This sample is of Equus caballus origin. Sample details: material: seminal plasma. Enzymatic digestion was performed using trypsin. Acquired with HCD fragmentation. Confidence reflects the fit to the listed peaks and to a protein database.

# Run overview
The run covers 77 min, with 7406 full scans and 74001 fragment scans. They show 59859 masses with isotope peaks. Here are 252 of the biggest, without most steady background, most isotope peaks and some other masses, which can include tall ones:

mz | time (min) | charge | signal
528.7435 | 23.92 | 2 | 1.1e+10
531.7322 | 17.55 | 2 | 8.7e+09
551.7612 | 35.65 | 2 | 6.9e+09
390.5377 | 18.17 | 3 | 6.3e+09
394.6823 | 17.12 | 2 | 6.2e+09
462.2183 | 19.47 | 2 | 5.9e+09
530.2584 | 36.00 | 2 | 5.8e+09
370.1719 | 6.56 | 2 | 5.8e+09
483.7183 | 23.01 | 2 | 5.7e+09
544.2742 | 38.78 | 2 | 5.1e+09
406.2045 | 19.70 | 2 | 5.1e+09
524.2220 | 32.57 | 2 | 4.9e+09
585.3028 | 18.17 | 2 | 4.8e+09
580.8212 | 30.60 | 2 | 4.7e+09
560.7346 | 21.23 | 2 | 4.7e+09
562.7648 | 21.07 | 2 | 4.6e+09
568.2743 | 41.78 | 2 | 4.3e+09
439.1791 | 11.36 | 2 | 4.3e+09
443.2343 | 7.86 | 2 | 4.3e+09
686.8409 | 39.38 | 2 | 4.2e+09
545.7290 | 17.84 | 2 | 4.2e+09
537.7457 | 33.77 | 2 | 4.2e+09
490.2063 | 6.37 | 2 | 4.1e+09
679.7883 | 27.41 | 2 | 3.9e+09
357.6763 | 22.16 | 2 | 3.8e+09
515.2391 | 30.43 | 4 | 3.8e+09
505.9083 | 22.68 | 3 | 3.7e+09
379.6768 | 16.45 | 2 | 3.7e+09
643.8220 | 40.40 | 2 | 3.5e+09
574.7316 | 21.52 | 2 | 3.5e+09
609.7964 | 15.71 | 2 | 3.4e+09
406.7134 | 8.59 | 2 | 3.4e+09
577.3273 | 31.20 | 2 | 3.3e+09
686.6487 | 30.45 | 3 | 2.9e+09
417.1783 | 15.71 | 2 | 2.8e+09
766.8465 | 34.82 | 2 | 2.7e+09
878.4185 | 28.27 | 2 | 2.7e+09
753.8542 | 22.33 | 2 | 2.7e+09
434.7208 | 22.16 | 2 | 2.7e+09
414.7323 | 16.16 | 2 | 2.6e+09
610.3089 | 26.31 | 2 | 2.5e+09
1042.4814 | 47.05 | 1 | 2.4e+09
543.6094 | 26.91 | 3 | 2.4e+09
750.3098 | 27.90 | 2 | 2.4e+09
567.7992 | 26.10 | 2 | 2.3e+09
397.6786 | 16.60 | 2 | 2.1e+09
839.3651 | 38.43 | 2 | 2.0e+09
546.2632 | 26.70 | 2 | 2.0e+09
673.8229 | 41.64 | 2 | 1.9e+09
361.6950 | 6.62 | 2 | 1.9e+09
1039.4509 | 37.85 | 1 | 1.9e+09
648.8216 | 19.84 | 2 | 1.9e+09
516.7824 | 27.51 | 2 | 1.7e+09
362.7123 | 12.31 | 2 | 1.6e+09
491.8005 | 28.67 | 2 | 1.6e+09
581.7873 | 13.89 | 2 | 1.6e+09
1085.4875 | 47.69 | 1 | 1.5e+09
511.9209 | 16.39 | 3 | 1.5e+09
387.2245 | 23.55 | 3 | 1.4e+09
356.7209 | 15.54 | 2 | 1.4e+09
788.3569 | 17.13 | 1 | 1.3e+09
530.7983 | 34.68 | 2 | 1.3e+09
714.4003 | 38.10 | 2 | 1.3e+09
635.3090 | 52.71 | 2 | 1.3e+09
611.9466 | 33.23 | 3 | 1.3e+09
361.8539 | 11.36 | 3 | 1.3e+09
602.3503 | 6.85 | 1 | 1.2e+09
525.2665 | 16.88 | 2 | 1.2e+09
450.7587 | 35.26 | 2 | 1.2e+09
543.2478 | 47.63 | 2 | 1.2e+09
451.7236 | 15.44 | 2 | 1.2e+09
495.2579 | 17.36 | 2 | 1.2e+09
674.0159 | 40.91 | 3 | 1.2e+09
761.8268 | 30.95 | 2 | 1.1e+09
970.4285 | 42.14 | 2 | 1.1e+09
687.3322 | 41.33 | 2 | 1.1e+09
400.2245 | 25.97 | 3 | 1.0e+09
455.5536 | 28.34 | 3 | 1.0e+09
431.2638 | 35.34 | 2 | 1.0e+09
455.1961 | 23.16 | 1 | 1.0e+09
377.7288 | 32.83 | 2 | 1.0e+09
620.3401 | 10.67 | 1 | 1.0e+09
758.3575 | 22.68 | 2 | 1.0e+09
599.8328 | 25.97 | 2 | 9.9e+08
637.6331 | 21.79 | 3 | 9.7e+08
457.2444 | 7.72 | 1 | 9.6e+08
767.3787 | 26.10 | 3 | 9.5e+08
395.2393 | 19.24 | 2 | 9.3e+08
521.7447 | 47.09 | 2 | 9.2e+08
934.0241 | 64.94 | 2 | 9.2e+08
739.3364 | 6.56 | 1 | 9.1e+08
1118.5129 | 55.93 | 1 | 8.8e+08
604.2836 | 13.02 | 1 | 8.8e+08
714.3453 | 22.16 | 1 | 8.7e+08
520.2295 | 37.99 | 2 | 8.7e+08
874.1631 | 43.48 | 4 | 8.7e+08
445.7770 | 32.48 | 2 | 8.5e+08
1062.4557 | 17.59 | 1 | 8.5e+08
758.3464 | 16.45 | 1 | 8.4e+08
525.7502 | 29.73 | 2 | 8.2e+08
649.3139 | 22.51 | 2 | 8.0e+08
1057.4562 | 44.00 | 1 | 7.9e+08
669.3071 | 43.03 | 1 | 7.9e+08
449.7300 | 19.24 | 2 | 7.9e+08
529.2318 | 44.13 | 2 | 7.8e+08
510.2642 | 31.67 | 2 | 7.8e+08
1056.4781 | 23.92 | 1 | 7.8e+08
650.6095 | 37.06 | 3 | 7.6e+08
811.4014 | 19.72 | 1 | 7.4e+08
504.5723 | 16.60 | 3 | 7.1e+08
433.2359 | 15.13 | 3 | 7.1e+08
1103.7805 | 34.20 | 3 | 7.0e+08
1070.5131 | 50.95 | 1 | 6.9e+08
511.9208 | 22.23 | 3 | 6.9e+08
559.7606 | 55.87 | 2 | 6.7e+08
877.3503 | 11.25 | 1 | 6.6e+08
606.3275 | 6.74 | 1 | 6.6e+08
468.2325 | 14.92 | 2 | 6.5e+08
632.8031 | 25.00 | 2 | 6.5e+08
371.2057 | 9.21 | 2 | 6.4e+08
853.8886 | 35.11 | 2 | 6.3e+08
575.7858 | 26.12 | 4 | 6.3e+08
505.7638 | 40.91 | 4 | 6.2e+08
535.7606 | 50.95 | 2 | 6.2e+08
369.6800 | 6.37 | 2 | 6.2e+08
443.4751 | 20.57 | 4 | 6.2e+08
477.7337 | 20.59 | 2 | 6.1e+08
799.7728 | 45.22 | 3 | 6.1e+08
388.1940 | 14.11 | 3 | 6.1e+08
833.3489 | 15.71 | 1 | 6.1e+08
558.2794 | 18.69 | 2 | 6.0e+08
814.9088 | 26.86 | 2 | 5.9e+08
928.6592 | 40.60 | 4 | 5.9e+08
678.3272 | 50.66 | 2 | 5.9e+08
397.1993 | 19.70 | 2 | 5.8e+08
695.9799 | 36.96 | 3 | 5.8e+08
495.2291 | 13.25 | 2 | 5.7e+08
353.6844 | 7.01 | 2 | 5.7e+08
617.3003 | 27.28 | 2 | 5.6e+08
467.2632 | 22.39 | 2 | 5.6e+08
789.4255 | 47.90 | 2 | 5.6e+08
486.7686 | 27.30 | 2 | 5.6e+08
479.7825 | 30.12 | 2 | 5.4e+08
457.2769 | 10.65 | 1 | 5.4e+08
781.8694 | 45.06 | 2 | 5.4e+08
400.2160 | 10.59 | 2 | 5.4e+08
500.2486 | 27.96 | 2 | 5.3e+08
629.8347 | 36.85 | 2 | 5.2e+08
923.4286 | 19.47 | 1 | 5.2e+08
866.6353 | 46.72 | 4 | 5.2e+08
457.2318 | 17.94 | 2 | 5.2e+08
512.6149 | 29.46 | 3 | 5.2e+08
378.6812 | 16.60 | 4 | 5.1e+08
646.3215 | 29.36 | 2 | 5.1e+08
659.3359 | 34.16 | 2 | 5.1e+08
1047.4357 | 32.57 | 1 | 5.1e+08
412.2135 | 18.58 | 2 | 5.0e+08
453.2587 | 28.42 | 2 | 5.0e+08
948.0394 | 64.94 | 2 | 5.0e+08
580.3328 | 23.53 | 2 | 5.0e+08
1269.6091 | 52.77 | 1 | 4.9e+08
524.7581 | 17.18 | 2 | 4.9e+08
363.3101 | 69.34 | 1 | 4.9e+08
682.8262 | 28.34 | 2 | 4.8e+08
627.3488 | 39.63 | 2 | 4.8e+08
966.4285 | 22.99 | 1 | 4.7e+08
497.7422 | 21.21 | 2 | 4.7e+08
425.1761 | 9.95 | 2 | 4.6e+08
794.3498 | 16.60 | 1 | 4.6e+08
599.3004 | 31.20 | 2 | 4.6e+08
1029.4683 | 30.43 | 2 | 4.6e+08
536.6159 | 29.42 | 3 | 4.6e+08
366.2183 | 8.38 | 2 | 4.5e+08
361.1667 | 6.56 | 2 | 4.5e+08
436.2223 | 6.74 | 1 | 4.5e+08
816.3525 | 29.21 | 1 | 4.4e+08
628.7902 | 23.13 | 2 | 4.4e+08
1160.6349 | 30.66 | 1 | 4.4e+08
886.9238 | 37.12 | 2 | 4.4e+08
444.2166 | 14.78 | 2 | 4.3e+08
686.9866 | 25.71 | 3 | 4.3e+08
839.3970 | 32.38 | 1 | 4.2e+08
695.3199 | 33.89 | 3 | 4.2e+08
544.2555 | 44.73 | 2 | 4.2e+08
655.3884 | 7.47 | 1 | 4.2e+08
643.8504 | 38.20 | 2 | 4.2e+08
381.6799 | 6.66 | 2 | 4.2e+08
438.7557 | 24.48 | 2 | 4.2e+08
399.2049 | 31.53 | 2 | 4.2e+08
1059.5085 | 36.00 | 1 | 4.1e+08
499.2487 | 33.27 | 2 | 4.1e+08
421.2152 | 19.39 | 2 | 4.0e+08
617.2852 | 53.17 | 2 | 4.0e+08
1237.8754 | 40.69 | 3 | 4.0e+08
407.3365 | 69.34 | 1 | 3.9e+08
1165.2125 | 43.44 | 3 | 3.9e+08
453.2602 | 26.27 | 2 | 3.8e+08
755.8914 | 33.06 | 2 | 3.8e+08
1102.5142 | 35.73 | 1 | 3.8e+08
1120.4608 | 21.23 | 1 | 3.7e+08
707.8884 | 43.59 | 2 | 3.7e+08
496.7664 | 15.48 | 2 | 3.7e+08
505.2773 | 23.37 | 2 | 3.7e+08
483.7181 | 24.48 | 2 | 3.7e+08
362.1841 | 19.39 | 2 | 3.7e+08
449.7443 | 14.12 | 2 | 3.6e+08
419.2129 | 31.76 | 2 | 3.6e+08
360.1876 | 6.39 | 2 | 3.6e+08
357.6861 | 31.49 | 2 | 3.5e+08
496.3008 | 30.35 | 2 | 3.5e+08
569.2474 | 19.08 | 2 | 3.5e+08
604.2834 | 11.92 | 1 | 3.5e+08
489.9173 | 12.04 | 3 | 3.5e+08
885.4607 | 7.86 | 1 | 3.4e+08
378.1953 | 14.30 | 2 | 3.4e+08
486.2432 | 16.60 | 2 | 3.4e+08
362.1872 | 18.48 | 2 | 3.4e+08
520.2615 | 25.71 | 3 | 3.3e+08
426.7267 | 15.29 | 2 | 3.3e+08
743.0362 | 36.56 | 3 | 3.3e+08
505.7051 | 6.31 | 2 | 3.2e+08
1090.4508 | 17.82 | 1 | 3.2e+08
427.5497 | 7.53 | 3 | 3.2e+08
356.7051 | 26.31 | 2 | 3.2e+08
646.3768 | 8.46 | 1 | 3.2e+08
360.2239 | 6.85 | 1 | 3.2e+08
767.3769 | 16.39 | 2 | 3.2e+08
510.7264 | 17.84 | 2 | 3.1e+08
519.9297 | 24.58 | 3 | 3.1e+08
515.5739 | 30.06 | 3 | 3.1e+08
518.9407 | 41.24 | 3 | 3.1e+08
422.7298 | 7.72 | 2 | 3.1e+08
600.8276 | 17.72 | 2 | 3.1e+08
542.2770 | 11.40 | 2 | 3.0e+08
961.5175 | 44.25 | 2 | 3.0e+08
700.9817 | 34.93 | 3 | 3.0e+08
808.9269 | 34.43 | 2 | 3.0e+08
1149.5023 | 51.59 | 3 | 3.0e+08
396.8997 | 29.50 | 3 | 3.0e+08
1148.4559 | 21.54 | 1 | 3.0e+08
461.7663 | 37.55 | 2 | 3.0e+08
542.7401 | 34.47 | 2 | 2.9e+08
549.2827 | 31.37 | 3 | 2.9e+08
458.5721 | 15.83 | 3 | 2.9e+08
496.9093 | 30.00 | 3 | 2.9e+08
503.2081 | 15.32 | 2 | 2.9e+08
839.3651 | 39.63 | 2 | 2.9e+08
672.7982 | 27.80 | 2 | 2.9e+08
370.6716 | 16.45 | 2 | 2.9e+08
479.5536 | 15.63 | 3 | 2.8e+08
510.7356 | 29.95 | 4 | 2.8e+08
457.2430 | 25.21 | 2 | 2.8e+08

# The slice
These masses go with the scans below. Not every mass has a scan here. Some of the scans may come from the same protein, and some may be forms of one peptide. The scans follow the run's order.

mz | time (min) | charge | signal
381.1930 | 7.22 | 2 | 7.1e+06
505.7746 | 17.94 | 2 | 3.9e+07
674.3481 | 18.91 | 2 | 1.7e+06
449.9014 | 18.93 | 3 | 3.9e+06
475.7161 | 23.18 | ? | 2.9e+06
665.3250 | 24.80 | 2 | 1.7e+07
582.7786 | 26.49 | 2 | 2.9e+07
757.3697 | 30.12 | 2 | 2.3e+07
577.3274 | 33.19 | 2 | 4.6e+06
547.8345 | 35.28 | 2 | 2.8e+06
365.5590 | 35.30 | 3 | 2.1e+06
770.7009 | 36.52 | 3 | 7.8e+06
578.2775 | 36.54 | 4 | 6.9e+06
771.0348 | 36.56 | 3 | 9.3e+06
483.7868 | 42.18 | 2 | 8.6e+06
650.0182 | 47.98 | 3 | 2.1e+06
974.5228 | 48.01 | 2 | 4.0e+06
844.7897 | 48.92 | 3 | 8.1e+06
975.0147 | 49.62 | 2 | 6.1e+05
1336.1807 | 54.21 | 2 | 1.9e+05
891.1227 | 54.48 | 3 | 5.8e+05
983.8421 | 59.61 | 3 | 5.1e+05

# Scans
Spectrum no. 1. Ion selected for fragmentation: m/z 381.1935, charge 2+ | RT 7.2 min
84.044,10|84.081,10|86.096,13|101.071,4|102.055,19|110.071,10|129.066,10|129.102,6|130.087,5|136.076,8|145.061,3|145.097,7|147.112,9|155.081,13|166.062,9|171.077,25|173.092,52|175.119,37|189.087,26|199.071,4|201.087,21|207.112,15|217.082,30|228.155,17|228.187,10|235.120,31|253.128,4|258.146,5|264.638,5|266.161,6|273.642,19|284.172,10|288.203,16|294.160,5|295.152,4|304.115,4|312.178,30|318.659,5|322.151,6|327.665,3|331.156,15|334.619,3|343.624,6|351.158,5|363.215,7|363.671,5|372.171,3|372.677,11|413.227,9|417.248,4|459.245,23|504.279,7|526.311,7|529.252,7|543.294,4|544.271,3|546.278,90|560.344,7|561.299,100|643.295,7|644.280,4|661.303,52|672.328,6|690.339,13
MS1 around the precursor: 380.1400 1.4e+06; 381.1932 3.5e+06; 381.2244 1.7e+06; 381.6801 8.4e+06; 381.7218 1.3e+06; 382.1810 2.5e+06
Suggested sequence: AEGSEIR (near certain, 99%)
Source protein: Protein disulfide-isomerase (P4HB, F7B821)
Fragment assignments:
84.04  immonium E-H2O
86.10  immonium L/I
102.06  immonium E
173.09  a2
175.12  y1
201.09  b2
288.20  y2
372.68  precursor-NH3(2+)
417.25  y3
504.28  y4
543.29  y5-H2O
544.27  y5-NH3
561.30  y5
672.33  y6-H2O
690.34  y6

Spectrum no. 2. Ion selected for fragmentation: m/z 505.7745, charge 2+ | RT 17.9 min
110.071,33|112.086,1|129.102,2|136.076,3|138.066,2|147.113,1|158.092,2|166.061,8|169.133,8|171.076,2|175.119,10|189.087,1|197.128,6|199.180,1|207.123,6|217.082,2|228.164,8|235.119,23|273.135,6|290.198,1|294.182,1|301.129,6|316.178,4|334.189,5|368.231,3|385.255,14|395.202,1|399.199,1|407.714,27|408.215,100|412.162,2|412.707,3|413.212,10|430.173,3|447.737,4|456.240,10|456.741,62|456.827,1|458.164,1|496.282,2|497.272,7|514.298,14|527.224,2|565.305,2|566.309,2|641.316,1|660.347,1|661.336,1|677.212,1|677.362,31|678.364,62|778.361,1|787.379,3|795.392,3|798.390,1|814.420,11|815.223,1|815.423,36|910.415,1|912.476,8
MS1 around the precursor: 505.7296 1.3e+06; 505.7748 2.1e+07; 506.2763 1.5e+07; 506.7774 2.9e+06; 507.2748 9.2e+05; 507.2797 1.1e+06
Suggested sequence: VPHYEPLR (near certain, 99%)
Source protein: 5'-nucleotidase (NT5E, A0A3Q2H8Y8)
Fragment assignments:
110.07  immonium H
112.09  immonium R-NH3
136.08  immonium Y
158.09  y1-NH3
169.13  a2
175.12  y1
197.13  b2
316.18  b3-H2O
334.19  b3
368.23  y3-NH3
385.26  y3
399.20  y6-NH3(2+)
407.71  y6(2+)
412.16  int. HYE-H2O
430.17  int. HYE
456.24  y7(2+)
497.27  y4-NH3
514.30  y4
527.22  int. PHYE
677.36  y5
814.42  y6

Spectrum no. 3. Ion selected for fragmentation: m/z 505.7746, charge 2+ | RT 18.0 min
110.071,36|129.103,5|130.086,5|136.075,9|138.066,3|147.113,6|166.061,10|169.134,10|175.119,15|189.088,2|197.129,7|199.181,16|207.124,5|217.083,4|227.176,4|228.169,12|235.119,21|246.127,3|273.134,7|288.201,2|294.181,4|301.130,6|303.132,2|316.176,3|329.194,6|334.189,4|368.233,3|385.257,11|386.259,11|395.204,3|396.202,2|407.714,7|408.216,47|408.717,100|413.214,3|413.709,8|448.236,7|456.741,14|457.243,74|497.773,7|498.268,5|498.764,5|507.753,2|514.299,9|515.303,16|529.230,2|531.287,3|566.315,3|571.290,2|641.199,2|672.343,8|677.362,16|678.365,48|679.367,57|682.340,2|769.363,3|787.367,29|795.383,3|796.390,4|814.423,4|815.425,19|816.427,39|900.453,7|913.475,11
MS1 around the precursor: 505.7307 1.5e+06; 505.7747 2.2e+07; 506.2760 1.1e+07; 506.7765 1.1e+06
Same precursor as scan 2 and at about the same time. Recurring here: that scan's b2, b3, y1, y3, y4, y5, y6 and y6(2+).
Suggested sequence: VPHYEPLR (near certain, 99%)
Source protein: 5'-nucleotidase (NT5E, A0A3Q2H8Y8)
Fragment assignments:
110.07  immonium H
136.08  immonium Y
169.13  a2
175.12  y1
197.13  b2
288.20  y2
316.18  b3-H2O
334.19  b3
368.23  y3-NH3
385.26  y3
407.71  y6(2+)
514.30  y4
677.36  y5
814.42  y6

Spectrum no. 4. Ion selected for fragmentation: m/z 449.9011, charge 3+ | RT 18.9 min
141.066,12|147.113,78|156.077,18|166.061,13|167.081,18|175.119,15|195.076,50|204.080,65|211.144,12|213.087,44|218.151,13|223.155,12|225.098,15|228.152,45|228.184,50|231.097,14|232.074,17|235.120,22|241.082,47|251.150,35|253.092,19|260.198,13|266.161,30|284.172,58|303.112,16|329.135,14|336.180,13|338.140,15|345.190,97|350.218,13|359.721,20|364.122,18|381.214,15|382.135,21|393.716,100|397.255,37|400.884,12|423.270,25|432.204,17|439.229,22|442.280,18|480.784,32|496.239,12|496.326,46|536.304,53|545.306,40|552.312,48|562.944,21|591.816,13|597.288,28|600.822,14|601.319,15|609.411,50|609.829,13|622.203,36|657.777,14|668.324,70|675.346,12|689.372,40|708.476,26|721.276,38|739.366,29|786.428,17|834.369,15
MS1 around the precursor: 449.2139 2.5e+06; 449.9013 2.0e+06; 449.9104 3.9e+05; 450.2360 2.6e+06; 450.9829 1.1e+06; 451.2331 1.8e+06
Suggested sequence: EEEDHVLVLHK (near certain, 99%)
Source protein: Protein disulfide-isomerase (P4HB, F7B821)
Fragment assignments:
147.11  y1
231.10  a2
241.08  b2-H2O
266.16  y2-H2O
284.17  y2
350.22  int. HVL
364.12  int. EDH-H2O
382.14  int. EDH
397.26  y3
423.27  y7(2+)
480.78  y8(2+)
496.33  y4
536.30  y9-H2O(2+)
545.31  y9(2+)
600.82  y10-H2O(2+)
601.32  y10-NH3(2+)
609.41  y5
609.83  y10(2+)
622.20  b5-H2O
708.48  y6
721.28  b6-H2O
834.37  b7-H2O

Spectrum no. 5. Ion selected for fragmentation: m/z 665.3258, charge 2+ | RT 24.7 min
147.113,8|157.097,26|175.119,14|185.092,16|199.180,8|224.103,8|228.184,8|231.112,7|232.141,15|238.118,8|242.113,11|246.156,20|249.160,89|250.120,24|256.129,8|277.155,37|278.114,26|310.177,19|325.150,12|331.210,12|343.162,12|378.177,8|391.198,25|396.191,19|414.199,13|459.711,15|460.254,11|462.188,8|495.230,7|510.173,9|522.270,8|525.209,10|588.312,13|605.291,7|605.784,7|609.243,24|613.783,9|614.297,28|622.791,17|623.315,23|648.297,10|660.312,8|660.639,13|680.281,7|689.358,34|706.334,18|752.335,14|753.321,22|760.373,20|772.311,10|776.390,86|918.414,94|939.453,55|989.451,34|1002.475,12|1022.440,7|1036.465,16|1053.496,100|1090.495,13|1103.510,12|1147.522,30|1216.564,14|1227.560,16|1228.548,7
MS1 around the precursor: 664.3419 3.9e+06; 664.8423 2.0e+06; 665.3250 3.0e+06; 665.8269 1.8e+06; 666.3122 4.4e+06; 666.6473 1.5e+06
Suggested sequence: LYNYSTQEVGR (near certain, 99%)
Source protein: 5'-nucleotidase (NT5E, A0A3Q2H8Y8)
Fragment assignments:
157.10  int. VG
175.12  y1
232.14  y2
249.16  a2
250.12  int. YN-CO
277.16  b2
278.11  int. YN
331.21  y3
391.20  b3
414.20  int. QEVG
460.25  y4
588.31  y5
689.36  y6
776.39  y7
939.45  y8
1036.47  y9-NH3
1053.50  y9
1216.56  y10
Likely co-fragmented peptide: QFEHLDPQNQHTFEAR, 3+, precursor 666.31. Ions: y2 246.16, y4 522.27, y5 623.32, y6 760.37, y8 1002.48

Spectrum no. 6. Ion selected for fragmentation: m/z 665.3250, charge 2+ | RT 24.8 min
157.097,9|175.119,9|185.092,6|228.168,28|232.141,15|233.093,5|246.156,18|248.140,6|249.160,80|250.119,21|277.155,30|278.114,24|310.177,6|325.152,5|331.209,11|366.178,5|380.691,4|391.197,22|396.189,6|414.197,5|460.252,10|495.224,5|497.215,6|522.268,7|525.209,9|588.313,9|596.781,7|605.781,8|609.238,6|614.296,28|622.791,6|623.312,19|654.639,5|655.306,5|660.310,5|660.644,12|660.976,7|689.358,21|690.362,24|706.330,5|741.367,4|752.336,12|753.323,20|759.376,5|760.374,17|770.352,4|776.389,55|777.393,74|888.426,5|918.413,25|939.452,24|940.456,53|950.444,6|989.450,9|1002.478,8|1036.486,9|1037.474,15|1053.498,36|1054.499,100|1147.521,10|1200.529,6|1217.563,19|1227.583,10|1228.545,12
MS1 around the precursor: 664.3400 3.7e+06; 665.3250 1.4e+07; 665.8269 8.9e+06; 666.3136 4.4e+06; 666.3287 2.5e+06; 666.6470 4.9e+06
Same precursor as scan 5 and at about the same time. Recurring here: that scan's y2, y3, y4, y5, y6, y7, y8 and y9.
Suggested sequence: LYNYSTQEVGR (near certain, 99%)
Source protein: 5'-nucleotidase (NT5E, A0A3Q2H8Y8)
Fragment assignments:
175.12  y1
232.14  y2
249.16  a2
277.16  b2
331.21  y3
391.20  b3
414.20  int. QEVG
460.25  y4
588.31  y5
689.36  y6
776.39  y7
939.45  y8
1053.50  y9
Likely co-fragmented peptide: QFEHLDPQNQHTFEAR, 3+, precursor 666.31. Ions: y2 246.16, y4 522.27, y5 623.31, y6 760.37, b6 770.35, y8 1002.48, y10 1227.58

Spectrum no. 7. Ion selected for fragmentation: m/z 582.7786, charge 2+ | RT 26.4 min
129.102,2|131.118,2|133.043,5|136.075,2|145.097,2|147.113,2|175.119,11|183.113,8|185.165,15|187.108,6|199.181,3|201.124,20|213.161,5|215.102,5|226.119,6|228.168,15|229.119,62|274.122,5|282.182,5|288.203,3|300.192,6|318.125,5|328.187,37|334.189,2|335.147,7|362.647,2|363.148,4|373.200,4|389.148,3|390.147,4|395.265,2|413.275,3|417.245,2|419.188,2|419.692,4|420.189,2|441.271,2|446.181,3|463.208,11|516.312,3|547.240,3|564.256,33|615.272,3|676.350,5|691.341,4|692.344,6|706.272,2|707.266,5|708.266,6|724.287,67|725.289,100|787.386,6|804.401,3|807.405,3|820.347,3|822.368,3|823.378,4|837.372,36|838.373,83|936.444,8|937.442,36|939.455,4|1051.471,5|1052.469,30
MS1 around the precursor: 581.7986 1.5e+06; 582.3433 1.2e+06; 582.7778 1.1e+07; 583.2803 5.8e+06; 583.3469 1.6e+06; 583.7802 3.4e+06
Suggested sequence: LDVLC(cam)TQC(cam)R (near certain, 99%)
Source protein: 5'-nucleotidase (NT5E, A0A3Q2H8Y8)
Fragment assignments:
133.04  immonium C(cam)
175.12  y1
185.17  int. VL-CO
187.11  int. DV-CO
201.12  a2
213.16  int. VL
215.10  int. DV
229.12  b2
274.12  y4-NH3(2+)
300.19  a3
318.13  y2-NH3
328.19  b3
335.15  y2
362.65  y5(2+)
390.15  int. C(cam)TQ
413.28  a4
419.19  y6(2+)
441.27  b4
446.18  y3-NH3
463.21  y3
564.26  y4
706.27  y5-H2O
707.27  y5-NH3
724.29  y5
820.35  y6-NH3
837.37  y6
936.44  y7
1051.47  y8

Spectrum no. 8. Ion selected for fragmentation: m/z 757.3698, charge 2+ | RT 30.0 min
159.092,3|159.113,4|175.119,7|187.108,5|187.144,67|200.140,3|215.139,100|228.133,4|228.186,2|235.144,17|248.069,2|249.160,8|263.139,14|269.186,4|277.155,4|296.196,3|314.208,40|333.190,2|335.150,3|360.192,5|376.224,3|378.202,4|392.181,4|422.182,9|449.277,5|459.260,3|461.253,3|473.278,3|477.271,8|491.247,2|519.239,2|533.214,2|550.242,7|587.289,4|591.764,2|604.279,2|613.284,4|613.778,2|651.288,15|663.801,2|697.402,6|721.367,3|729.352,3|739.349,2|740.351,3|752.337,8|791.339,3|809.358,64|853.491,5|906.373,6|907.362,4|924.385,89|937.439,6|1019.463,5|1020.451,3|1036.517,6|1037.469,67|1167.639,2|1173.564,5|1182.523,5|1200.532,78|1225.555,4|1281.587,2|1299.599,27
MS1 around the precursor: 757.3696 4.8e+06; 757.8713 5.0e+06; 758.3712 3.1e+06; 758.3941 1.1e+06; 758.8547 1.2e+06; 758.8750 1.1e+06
Suggested sequence: TLVYLDGTTQSC(cam)R (near certain, 99%)
Source protein: 5'-nucleotidase (NT5E, A0A3Q2H8Y8)
Fragment assignments:
175.12  y1
187.14  a2
215.14  b2
235.14  int. VY-CO
248.07  int. SC(cam)
249.16  int. YL-CO
263.14  int. VY
277.16  int. YL
296.20  b3-H2O
314.21  b3
335.15  y2
376.22  int. LVY
392.18  int. YLD
422.18  y3
449.28  a4
459.26  b4-H2O
477.27  b4
491.25  int. VYLD
519.24  y9(2+)
533.21  y4-NH3
550.24  y4
591.76  y10-H2O(2+)
651.29  y5
752.34  y6
791.34  y7-H2O
809.36  y7
906.37  y8-H2O
907.36  y8-NH3
924.39  y8
1019.46  y9-H2O
1020.45  y9-NH3
1037.47  y9
1182.52  y10-H2O
1200.53  y10
1281.59  y11-H2O
1299.60  y11
Likely co-fragmented peptide: NLLHVTDTGVGMTR, 2+, precursor 757.39. Ions: b2 228.13, y7 721.37, y9 937.44, y10 1036.52, y11 1173.56

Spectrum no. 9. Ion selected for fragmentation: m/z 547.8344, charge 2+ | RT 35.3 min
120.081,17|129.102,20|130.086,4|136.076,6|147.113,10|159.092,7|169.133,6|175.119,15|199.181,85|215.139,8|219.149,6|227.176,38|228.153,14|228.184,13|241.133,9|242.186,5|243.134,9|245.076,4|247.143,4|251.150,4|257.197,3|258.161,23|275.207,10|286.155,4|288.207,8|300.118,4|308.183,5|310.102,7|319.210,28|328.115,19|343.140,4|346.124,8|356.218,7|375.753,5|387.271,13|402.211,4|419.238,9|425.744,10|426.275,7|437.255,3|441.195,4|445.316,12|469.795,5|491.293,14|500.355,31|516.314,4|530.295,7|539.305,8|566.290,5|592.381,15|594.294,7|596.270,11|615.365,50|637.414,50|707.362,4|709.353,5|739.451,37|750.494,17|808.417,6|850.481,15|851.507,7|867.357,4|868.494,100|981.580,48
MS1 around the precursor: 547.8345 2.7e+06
Suggested sequence: ILEFFGLKK (near certain, 99%)
Source protein: Protein disulfide-isomerase (P4HB, F7B821)
Fragment assignments:
120.08  immonium F
129.10  y1-H2O
130.09  y1-NH3
147.11  y1
199.18  a2
215.14  int. LE-CO
227.18  b2
242.19  int. LK
243.13  int. LE
257.20  y2-H2O
275.21  y2
356.22  b3
425.74  y7-H2O(2+)
445.32  y4
491.29  y8(2+)
592.38  y5
739.45  y6
850.48  y7-H2O
868.49  y7
981.58  y8

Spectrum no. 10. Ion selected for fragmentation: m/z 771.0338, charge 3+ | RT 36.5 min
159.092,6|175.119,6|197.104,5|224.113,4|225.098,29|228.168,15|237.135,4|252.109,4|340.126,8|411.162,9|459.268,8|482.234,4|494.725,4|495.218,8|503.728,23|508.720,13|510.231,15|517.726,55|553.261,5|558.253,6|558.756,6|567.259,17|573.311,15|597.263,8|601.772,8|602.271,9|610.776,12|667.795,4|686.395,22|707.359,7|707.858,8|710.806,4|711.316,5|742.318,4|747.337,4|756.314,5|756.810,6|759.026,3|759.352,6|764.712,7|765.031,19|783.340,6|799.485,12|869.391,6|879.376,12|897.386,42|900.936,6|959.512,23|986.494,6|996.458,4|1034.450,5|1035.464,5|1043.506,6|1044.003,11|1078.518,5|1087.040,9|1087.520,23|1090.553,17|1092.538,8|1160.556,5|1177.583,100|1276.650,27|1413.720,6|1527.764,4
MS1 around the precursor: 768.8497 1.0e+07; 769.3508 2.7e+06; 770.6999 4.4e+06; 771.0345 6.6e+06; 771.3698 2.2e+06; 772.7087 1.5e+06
Suggested sequence: HSDAVSWNHVSMC(cam)ILNGGGIR at M+1 (near certain, 99%)
Source protein: 5'-nucleotidase (NT5E, A0A3Q2H8Y8)
Fragment assignments:
159.09  immonium W
175.12  y1
197.10  a2
224.11  int. NH-CO
225.10  b2
237.14  int. HV
252.11  int. NH
340.13  b3
411.16  b4
459.27  y5
482.23  a5
508.72  b9-H2O(2+)
510.23  b5
517.73  b9(2+)
558.25  b10-H2O(2+)
558.76  b10-H2O(2+) 13C
567.26  b10(2+)
573.31  y6
597.26  b6
601.77  b11-H2O(2+)
602.27  b11-H2O(2+) 13C
610.78  b11(2+)
686.40  y7
707.36  y13(2+)
707.86  y13(2+) 13C
756.31  b13(2+)
756.81  b13(2+) 13C
765.03  precursor-NH3(3+)
783.34  b7
799.49  y8
869.39  b15(2+)
879.38  b8-H2O
897.39  b8
900.94  y16(2+)
959.51  y9
1034.45  b9
1043.51  y19(2+)
1044.00  y19(2+) 13C
1090.55  y10
1160.56  y11-NH3
1177.58  y11
1276.65  y12
1413.72  y13
1527.76  y14

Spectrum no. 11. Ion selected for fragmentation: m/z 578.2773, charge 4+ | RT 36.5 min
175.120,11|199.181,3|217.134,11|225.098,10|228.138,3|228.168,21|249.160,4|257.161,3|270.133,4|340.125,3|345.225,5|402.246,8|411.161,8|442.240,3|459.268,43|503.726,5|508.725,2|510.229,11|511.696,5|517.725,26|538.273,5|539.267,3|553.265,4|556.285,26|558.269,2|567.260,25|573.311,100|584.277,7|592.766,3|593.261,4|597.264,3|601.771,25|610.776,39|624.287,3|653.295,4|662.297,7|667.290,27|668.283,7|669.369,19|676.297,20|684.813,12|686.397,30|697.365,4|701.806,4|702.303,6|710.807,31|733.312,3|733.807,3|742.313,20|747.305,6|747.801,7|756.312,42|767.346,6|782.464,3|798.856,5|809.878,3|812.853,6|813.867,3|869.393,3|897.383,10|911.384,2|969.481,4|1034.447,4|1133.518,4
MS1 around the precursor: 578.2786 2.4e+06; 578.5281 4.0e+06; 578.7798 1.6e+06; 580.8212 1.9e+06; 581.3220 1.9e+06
Suggested sequence: HSDAVSWNHVSMC(cam)ILNGGGIR (near certain, 99%)
Source protein: 5'-nucleotidase (NT5E, A0A3Q2H8Y8)
Fragment assignments:
175.12  y1
225.10  b2
340.13  b3
345.23  y3
402.25  y4
411.16  b4
442.24  y5-NH3
459.27  y5
508.73  b9-H2O(2+)
510.23  b5
517.73  b9(2+)
556.29  y6-NH3
567.26  b10(2+)
573.31  y6
597.26  b6
601.77  b11-H2O(2+)
610.78  b11(2+)
667.29  b12-H2O(2+)
669.37  y7-NH3
676.30  b12(2+)
686.40  y7
747.31  b13-H2O(2+)
747.80  b13-NH3(2+)
756.31  b13(2+)
812.85  b14(2+)
869.39  b15(2+)
897.38  b8
1034.45  b9
1133.52  b10

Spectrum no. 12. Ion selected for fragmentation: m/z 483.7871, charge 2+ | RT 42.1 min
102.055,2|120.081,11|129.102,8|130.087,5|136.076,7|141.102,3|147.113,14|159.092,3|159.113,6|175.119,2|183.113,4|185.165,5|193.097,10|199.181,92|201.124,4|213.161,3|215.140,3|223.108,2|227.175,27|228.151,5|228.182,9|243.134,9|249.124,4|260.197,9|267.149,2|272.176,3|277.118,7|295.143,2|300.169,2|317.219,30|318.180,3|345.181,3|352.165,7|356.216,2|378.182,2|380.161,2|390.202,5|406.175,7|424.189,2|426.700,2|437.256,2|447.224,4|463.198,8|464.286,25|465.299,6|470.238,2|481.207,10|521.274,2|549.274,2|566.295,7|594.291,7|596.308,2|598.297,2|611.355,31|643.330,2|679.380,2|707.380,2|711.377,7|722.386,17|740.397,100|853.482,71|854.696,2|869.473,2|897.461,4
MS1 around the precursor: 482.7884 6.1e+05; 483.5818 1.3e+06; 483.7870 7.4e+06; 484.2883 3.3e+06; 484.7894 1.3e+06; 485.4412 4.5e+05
Against scan 9, this peptide measures about 128.09 Da lighter. Shared peaks include that scan's b2, b3 and y1. Moved by the same mass: that scan's y4 to 317.22 (y3 here), y5 to 464.29 (y4 here), y6 to 611.36 (y5 here), y7 to 740.40 (y6 here), y8 to 853.48 (y7 here).
Suggested sequence: ILEFFGLK (near certain, 99%)
Source protein: Protein disulfide-isomerase (P4HB, F7B821)
Fragment assignments:
102.06  immonium E
120.08  immonium F
129.10  y1-H2O
130.09  y1-NH3
147.11  y1
199.18  a2
215.14  int. LE-CO
227.18  b2
243.13  int. LE
249.12  int. EF-CO
260.20  y2
267.15  int. FF-CO
277.12  int. EF
295.14  int. FF
317.22  y3
318.18  int. FGL
352.17  int. FFG
356.22  b3
390.20  int. LEF
406.18  int. EFF-H2O
424.19  int. EFF
464.29  y4
481.21  int. EFFG
611.36  y5
679.38  a6
707.38  b6
722.39  y6-H2O
740.40  y6
853.48  y7

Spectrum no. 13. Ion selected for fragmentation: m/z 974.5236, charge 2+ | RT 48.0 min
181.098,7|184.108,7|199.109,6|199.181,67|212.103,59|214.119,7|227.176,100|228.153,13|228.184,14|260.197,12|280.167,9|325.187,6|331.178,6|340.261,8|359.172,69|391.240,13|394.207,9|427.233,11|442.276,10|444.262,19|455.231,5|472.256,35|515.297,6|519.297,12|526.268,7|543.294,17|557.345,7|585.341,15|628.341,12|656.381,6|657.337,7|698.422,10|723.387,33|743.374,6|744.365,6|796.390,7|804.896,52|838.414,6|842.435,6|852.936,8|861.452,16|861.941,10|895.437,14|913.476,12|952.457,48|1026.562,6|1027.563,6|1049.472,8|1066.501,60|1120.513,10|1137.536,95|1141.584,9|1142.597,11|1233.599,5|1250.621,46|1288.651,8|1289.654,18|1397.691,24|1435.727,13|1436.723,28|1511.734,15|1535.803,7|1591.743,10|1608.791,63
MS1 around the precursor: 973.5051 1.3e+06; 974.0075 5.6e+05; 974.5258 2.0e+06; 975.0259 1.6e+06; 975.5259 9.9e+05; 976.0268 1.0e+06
Suggested sequence: LILPNFLANGGDGFQMIK (near certain, 99%)
Source protein: 5'-nucleotidase (NT5E, A0A3Q2H8Y8)
Fragment assignments:
184.11  int. PN-CO
199.18  a2
212.10  int. PN
227.18  b2
260.20  y2
325.19  int. LPN
340.26  b3
359.17  int. PNF
391.24  y3
472.26  int. LPNF
519.30  y4
543.29  int. PNFLA
657.34  int. PNFLAN
698.42  b6
723.39  y6
796.39  y15-NH3(2+)
804.90  y15(2+)
838.41  y7
895.44  y8
952.46  y9
1049.47  y10-NH3
1066.50  y10
1120.51  y11-NH3
1137.54  y11
1233.60  y12-NH3
1250.62  y12
1397.69  y13
1511.73  y14
1608.79  y15
Likely co-fragmented peptide: VNPTVFFDIAVDGEPLGR, 2+, precursor 973.50. Ions: b2 214.12, y4 442.28, y6 628.34, y7 743.37, y8 842.44, y9 913.48, y10 1026.56, y11 1141.58, y12 1288.65, y13 1435.73

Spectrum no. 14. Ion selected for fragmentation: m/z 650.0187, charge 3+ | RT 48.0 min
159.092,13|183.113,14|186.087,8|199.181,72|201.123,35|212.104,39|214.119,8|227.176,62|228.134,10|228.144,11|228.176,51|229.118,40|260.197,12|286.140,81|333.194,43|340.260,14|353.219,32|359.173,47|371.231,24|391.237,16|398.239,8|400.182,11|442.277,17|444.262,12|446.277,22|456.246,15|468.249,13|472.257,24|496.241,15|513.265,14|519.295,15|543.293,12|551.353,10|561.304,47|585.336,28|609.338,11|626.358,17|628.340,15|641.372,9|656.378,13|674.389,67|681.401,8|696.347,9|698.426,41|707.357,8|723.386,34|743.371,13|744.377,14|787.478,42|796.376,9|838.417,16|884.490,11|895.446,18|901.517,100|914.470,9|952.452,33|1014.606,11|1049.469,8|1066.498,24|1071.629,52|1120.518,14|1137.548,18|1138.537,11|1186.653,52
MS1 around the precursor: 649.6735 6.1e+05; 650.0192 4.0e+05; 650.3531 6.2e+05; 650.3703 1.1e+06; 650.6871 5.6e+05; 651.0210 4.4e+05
The same neutral mass as scan 13, in a different charge state and at about the same time. The peaks in common include that scan's y3, y4, y6, y7, y8, y9, y10 and y11.
Suggested sequence: LILPNFLANGGDGFQMIK (near certain, 99%)
Source protein: 5'-nucleotidase (NT5E, A0A3Q2H8Y8)
Fragment assignments:
199.18  a2
227.18  b2
260.20  y2
340.26  b3
359.17  int. PNF
391.24  y3
472.26  int. LPNF
519.30  y4
543.29  int. PNFLA
551.35  b5
681.40  b6-NH3
698.43  b6
723.39  y6
796.38  y15-NH3(2+)
838.42  y7
895.45  y8
952.45  y9
1049.47  y10-NH3
1066.50  y10
1120.52  y11-NH3
1137.55  y11
Likely co-fragmented peptide: LDGLNLIDIWK, 2+, precursor 650.37. Ions: b2 229.12, b3 286.14, y2 333.19, y3 446.28, b5 513.27, y4 561.30, y5 674.39, y7 901.52, y10 1186.65

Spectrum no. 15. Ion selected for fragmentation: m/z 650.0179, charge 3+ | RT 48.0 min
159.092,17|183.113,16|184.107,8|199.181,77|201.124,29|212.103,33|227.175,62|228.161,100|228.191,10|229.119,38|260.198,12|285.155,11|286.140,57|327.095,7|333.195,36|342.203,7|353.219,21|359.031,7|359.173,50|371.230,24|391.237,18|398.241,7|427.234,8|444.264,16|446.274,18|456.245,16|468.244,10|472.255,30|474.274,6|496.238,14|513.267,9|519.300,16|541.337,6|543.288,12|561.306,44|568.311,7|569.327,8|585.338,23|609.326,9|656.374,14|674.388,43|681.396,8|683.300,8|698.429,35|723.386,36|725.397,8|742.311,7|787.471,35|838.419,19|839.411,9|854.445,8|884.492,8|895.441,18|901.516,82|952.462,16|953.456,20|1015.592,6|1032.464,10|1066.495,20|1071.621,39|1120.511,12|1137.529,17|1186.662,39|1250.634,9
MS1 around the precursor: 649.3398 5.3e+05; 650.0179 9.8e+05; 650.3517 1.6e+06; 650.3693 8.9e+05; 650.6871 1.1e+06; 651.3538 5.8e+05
The same neutral mass as scan 13, at another charge and at about the same time. The peaks in common include that scan's y4, y6, y7, y8, y9, y10, y11 and y12.
Suggested sequence: LILPNFLANGGDGFQMIK (near certain, 99%)
Source protein: 5'-nucleotidase (NT5E, A0A3Q2H8Y8)
Fragment assignments:
199.18  a2
227.18  b2
260.20  y2
359.17  int. PNF
391.24  y3
472.26  int. LPNF
519.30  y4
681.40  b6-NH3
698.43  b6
723.39  y6
838.42  y7
895.44  y8
952.46  y9
1066.50  y10
1120.51  y11-NH3
1137.53  y11
1250.63  y12
Likely co-fragmented peptide: LDGLNLIDIWK, 2+, precursor 650.37. Ions: b2 229.12, b3 286.14, y2 333.20, b5 513.27, y4 561.31, y5 674.39, y6 787.47, y7 901.52, y9 1071.62

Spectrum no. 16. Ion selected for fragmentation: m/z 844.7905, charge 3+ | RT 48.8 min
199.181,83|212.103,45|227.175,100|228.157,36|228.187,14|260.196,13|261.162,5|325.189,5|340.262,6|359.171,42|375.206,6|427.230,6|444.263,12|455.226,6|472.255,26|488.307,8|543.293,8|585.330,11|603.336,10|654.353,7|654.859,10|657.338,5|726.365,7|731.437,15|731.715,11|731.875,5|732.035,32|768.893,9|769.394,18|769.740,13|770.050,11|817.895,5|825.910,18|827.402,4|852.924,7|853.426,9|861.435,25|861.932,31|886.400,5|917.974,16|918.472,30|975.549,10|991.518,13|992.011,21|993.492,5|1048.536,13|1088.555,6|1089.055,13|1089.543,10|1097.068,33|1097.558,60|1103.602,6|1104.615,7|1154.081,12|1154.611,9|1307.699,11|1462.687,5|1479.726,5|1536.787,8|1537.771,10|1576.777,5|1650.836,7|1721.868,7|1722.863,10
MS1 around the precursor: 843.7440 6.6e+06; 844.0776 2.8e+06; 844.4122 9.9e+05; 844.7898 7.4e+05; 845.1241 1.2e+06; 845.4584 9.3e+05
Compared with scan 14, this peptide measures about 584.32 Da heavier. Shared peaks include scan 14's b2, b3 and y2. Shifted by that mass: scan 14's y3 to 975.55 (y8 here), y4 to 1103.60 (y9 here), y6 to 1307.70 (y11 here), y9 to 1536.79 (y14 here), y10 to 1650.84 (y15 here).
Suggested sequence: LILPNFLANGGDGFQMIKDEVLK (near certain, 99%)
Source protein: 5'-nucleotidase (NT5E, A0A3Q2H8Y8)
Fragment assignments:
199.18  a2
212.10  int. PN
227.18  b2
260.20  y2
261.16  int. FL
325.19  int. LPN
340.26  b3
359.17  int. PNF
375.21  int. NFL
472.26  int. LPNF
488.31  y4
543.29  int. PNFLA
585.33  y5-H2O
603.34  y5
654.35  y11(2+)
654.86  y11(2+) 13C
657.34  int. PNFLAN
731.44  y6
731.88  y13-NH3(2+)
768.89  y14(2+)
825.91  y15(2+)
852.92  y16-NH3(2+)
853.43  y16-NH3(2+) 13C
861.44  y16(2+)
861.93  y16(2+) 13C
917.97  y17(2+)
918.47  y17(2+) 13C
975.55  y8
991.52  y18(2+)
992.01  y18(2+) 13C
1048.54  y19(2+)
1088.56  y20-NH3(2+)
1089.06  y20-NH3(2+) 13C
1097.07  y20(2+)
1103.60  y9
1104.62  y9 13C
1307.70  y11
1479.73  y13
1536.79  y14
1650.84  y15
1721.87  y16
1722.86  y16 13C

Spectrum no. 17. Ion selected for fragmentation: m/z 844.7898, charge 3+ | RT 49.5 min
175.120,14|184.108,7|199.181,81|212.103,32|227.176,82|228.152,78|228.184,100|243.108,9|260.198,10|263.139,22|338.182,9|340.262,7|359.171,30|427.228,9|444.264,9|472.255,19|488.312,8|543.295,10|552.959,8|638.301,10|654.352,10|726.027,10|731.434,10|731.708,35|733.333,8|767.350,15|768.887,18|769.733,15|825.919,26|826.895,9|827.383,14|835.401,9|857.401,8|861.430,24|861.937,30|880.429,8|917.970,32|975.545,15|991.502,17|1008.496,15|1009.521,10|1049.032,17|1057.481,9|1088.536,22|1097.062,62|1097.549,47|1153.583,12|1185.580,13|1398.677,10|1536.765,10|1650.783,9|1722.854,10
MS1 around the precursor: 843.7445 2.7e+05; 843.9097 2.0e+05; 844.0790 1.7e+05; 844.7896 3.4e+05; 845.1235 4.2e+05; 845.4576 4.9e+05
The same precursor as scan 16. The peaks in common include scan 16's y11(2+), y14, y14(2+), y15(2+), y16(2+), y17(2+), y18(2+) and y20(2+).
Suggested sequence: LILPNFLANGGDGFQMIKDEVLK (near certain, 99%)
Source protein: 5'-nucleotidase (NT5E, A0A3Q2H8Y8)
Fragment assignments:
184.11  int. PN-CO
199.18  a2
212.10  int. PN
227.18  b2
243.11  int. ANG
260.20  y2
340.26  b3
359.17  int. PNF
472.26  int. LPNF
488.31  y4
543.30  y9-H2O(2+)
654.35  y11(2+)
731.43  y6
731.71  y20(3+)
768.89  y14(2+)
825.92  y15(2+)
861.43  y16(2+)
861.94  y16(2+) 13C
917.97  y17(2+)
975.55  y8
991.50  y18(2+)
1088.54  y20-NH3(2+)
1097.06  y20(2+)
1153.58  y21(2+)
1536.77  y14
1650.78  y15

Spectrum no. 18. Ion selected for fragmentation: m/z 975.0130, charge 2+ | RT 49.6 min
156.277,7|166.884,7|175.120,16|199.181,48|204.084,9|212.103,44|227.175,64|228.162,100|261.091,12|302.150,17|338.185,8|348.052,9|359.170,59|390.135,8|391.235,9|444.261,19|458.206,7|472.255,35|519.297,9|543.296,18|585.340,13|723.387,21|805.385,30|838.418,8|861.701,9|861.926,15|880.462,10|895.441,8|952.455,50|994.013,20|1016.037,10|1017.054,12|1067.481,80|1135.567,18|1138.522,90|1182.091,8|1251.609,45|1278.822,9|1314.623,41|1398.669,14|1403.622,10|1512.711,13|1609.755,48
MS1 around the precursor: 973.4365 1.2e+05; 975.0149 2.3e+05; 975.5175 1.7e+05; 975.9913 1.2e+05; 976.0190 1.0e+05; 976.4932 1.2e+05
Against scan 14, this peptide measures about 0.98 Da heavier. Shared peaks include that scan's b2, y3, y4, y6, y7, y8 and y9. Moved by the same mass: scan 14's y10 to 1067.48, y11 to 1138.52.
Suggested sequence: LILPNFLAN(deam)GGDGFQMIK (near certain, 99%)
Source protein: 5'-nucleotidase (NT5E, A0A3Q2H8Y8)
Fragment assignments:
199.18  a2
212.10  int. PN
227.18  b2
359.17  int. PNF
391.24  y3
472.26  int. LPNF
519.30  y4
543.30  int. PNFLA
723.39  y6
805.39  y15(2+)
838.42  y7
861.93  y16(2+)
895.44  y8
952.46  y9
1067.48  y10
1138.52  y11
1251.61  y12
1398.67  y13
1512.71  y14
1609.76  y15

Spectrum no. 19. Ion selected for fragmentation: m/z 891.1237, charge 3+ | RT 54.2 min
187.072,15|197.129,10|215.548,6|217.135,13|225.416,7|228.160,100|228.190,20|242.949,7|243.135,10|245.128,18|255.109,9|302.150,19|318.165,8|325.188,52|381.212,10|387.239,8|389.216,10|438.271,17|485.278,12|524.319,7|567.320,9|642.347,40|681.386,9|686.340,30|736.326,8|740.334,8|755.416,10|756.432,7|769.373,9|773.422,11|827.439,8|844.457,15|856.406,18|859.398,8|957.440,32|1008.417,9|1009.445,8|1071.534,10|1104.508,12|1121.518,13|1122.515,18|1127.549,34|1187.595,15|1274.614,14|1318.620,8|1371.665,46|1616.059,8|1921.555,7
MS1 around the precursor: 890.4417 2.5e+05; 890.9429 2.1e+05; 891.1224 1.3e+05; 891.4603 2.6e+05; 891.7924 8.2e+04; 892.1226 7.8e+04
Suggested sequence: QFLLAAEAIDDIPFGITSSSDVFSK (very likely, 90%)
Source protein: Protein disulfide-isomerase (P4HB, F7B821)
Fragment assignments:
302.15  int. PFG
381.21  y3
389.22  b3
485.28  b4-NH3
686.34  y13(2+)
755.42  b7-H2O
769.37  y7
773.42  b7
827.44  b8-NH3
844.46  b8
856.41  y8
957.44  y9
1127.55  y11
1187.60  b11
1274.61  y12
1371.67  y13

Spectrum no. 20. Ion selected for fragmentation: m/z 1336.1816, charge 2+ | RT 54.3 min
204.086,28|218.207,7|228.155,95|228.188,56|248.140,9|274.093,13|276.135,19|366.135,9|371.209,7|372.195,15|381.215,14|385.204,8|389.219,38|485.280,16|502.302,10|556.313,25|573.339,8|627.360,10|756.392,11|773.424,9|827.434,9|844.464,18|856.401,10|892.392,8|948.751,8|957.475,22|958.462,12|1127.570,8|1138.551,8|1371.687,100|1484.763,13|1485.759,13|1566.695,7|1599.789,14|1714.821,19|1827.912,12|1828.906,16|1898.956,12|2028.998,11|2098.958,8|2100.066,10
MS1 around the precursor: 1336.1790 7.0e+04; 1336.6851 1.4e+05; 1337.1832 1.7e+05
The same neutral mass as scan 19, at another charge and at about the same time. The peaks in common include scan 19's b3, b7, b8, y3, y8, y11 and y13.
Suggested sequence: QFLLAAEAIDDIPFGITSSSDVFSK (near certain, 99%)
Source protein: Protein disulfide-isomerase (P4HB, F7B821)
Fragment assignments:
248.14  a2
276.14  b2
371.21  b3-H2O
372.20  b3-NH3
381.22  y3
389.22  b3
485.28  b4-NH3
502.30  b4
556.31  b5-NH3
573.34  b5
627.36  b6-NH3
756.39  b7-NH3
773.42  b7
827.43  b8-NH3
844.46  b8
856.40  y8
1127.57  y11
1371.69  y13
1484.76  y14
1485.76  y14 13C
1599.79  y15
1714.82  y16
1827.91  y17
1828.91  y17 13C
1898.96  y18

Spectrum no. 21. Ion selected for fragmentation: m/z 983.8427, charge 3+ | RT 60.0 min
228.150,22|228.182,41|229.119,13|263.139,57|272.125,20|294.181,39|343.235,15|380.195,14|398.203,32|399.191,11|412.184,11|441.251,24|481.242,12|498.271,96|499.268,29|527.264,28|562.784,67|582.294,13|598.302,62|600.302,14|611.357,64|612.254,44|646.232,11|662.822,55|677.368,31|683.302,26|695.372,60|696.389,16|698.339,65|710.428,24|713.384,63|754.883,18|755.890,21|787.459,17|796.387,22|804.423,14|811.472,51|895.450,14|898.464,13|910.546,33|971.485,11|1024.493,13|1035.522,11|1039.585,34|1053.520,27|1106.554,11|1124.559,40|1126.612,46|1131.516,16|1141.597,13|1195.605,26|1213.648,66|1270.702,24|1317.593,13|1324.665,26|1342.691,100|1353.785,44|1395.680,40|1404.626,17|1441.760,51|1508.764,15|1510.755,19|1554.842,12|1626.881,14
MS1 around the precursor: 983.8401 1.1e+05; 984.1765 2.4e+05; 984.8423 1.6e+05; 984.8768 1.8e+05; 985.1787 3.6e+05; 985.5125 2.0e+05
Suggested sequence: TGPAATTLPDGAAAEALVESSEVTVIGFFK (near certain, 99%)
Source protein: Protein disulfide-isomerase (P4HB, F7B821)
Fragment assignments:
229.12  int. VE
272.13  int. AAE
294.18  y2
380.20  b5-H2O
398.20  b5
412.18  int. PDGAA
441.25  y3
481.24  b6-H2O
498.27  y4
582.29  b7-H2O
600.30  b7
611.36  y5
695.37  b8-H2O
710.43  y6
713.38  b8
811.47  y7
910.55  y8
1035.52  b12-H2O
1039.59  y9
1053.52  b12
1106.55  b13-H2O
1124.56  b13
1126.61  y10
1195.61  b14
1213.65  y11
1342.69  y12
1395.68  b16
1441.76  y13
1508.76  b17
1554.84  y14

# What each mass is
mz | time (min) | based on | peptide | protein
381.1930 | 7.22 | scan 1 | AEGSEIR | P4HB
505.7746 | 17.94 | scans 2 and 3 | VPHYEPLR | NT5E
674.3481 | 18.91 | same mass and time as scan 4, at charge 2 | EEEDHVLVLHK | P4HB
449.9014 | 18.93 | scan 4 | EEEDHVLVLHK | P4HB
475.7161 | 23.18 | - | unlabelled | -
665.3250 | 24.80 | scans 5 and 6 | LYNYSTQEVGR | NT5E
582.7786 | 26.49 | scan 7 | LDVLC(cam)TQC(cam)R | NT5E
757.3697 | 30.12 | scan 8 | TLVYLDGTTQSC(cam)R | NT5E
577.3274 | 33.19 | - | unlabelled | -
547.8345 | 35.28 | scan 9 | ILEFFGLKK | P4HB
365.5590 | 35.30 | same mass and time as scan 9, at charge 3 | ILEFFGLKK | P4HB
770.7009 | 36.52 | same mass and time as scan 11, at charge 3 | HSDAVSWNHVSMC(cam)ILNGGGIR | NT5E
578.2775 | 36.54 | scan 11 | HSDAVSWNHVSMC(cam)ILNGGGIR | NT5E
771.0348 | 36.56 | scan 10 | HSDAVSWNHVSMC(cam)ILNGGGIR at M+1 | NT5E
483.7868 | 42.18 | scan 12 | ILEFFGLK | P4HB
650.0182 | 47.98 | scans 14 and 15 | LILPNFLANGGDGFQMIK | NT5E
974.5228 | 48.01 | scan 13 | LILPNFLANGGDGFQMIK | NT5E
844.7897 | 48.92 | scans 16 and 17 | LILPNFLANGGDGFQMIKDEVLK | NT5E
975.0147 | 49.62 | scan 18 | LILPNFLAN(deam)GGDGFQMIK | NT5E
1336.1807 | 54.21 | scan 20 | QFLLAAEAIDDIPFGITSSSDVFSK | P4HB
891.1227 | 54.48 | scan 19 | QFLLAAEAIDDIPFGITSSSDVFSK | P4HB
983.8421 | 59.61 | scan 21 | TGPAATTLPDGAAAEALVESSEVTVIGFFK | P4HB

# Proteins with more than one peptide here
- Scans 1, 4, 9, 12, 19, 20 and 21: 6 peptides of Protein disulfide-isomerase (P4HB, F7B821). These scans cover residues 23-33, 74-80, 135-164, 173-197 and 303-311 of its 510 residues.
- Scans 2, 3, 5, 6, 7, 8, 10, 11, 13, 14, 15, 16, 17 and 18: 7 peptides of 5'-nucleotidase (NT5E, A0A3Q2H8Y8). These scans cover residues 501-524, 545-565, 642-658 and 665-687 of its 744 residues.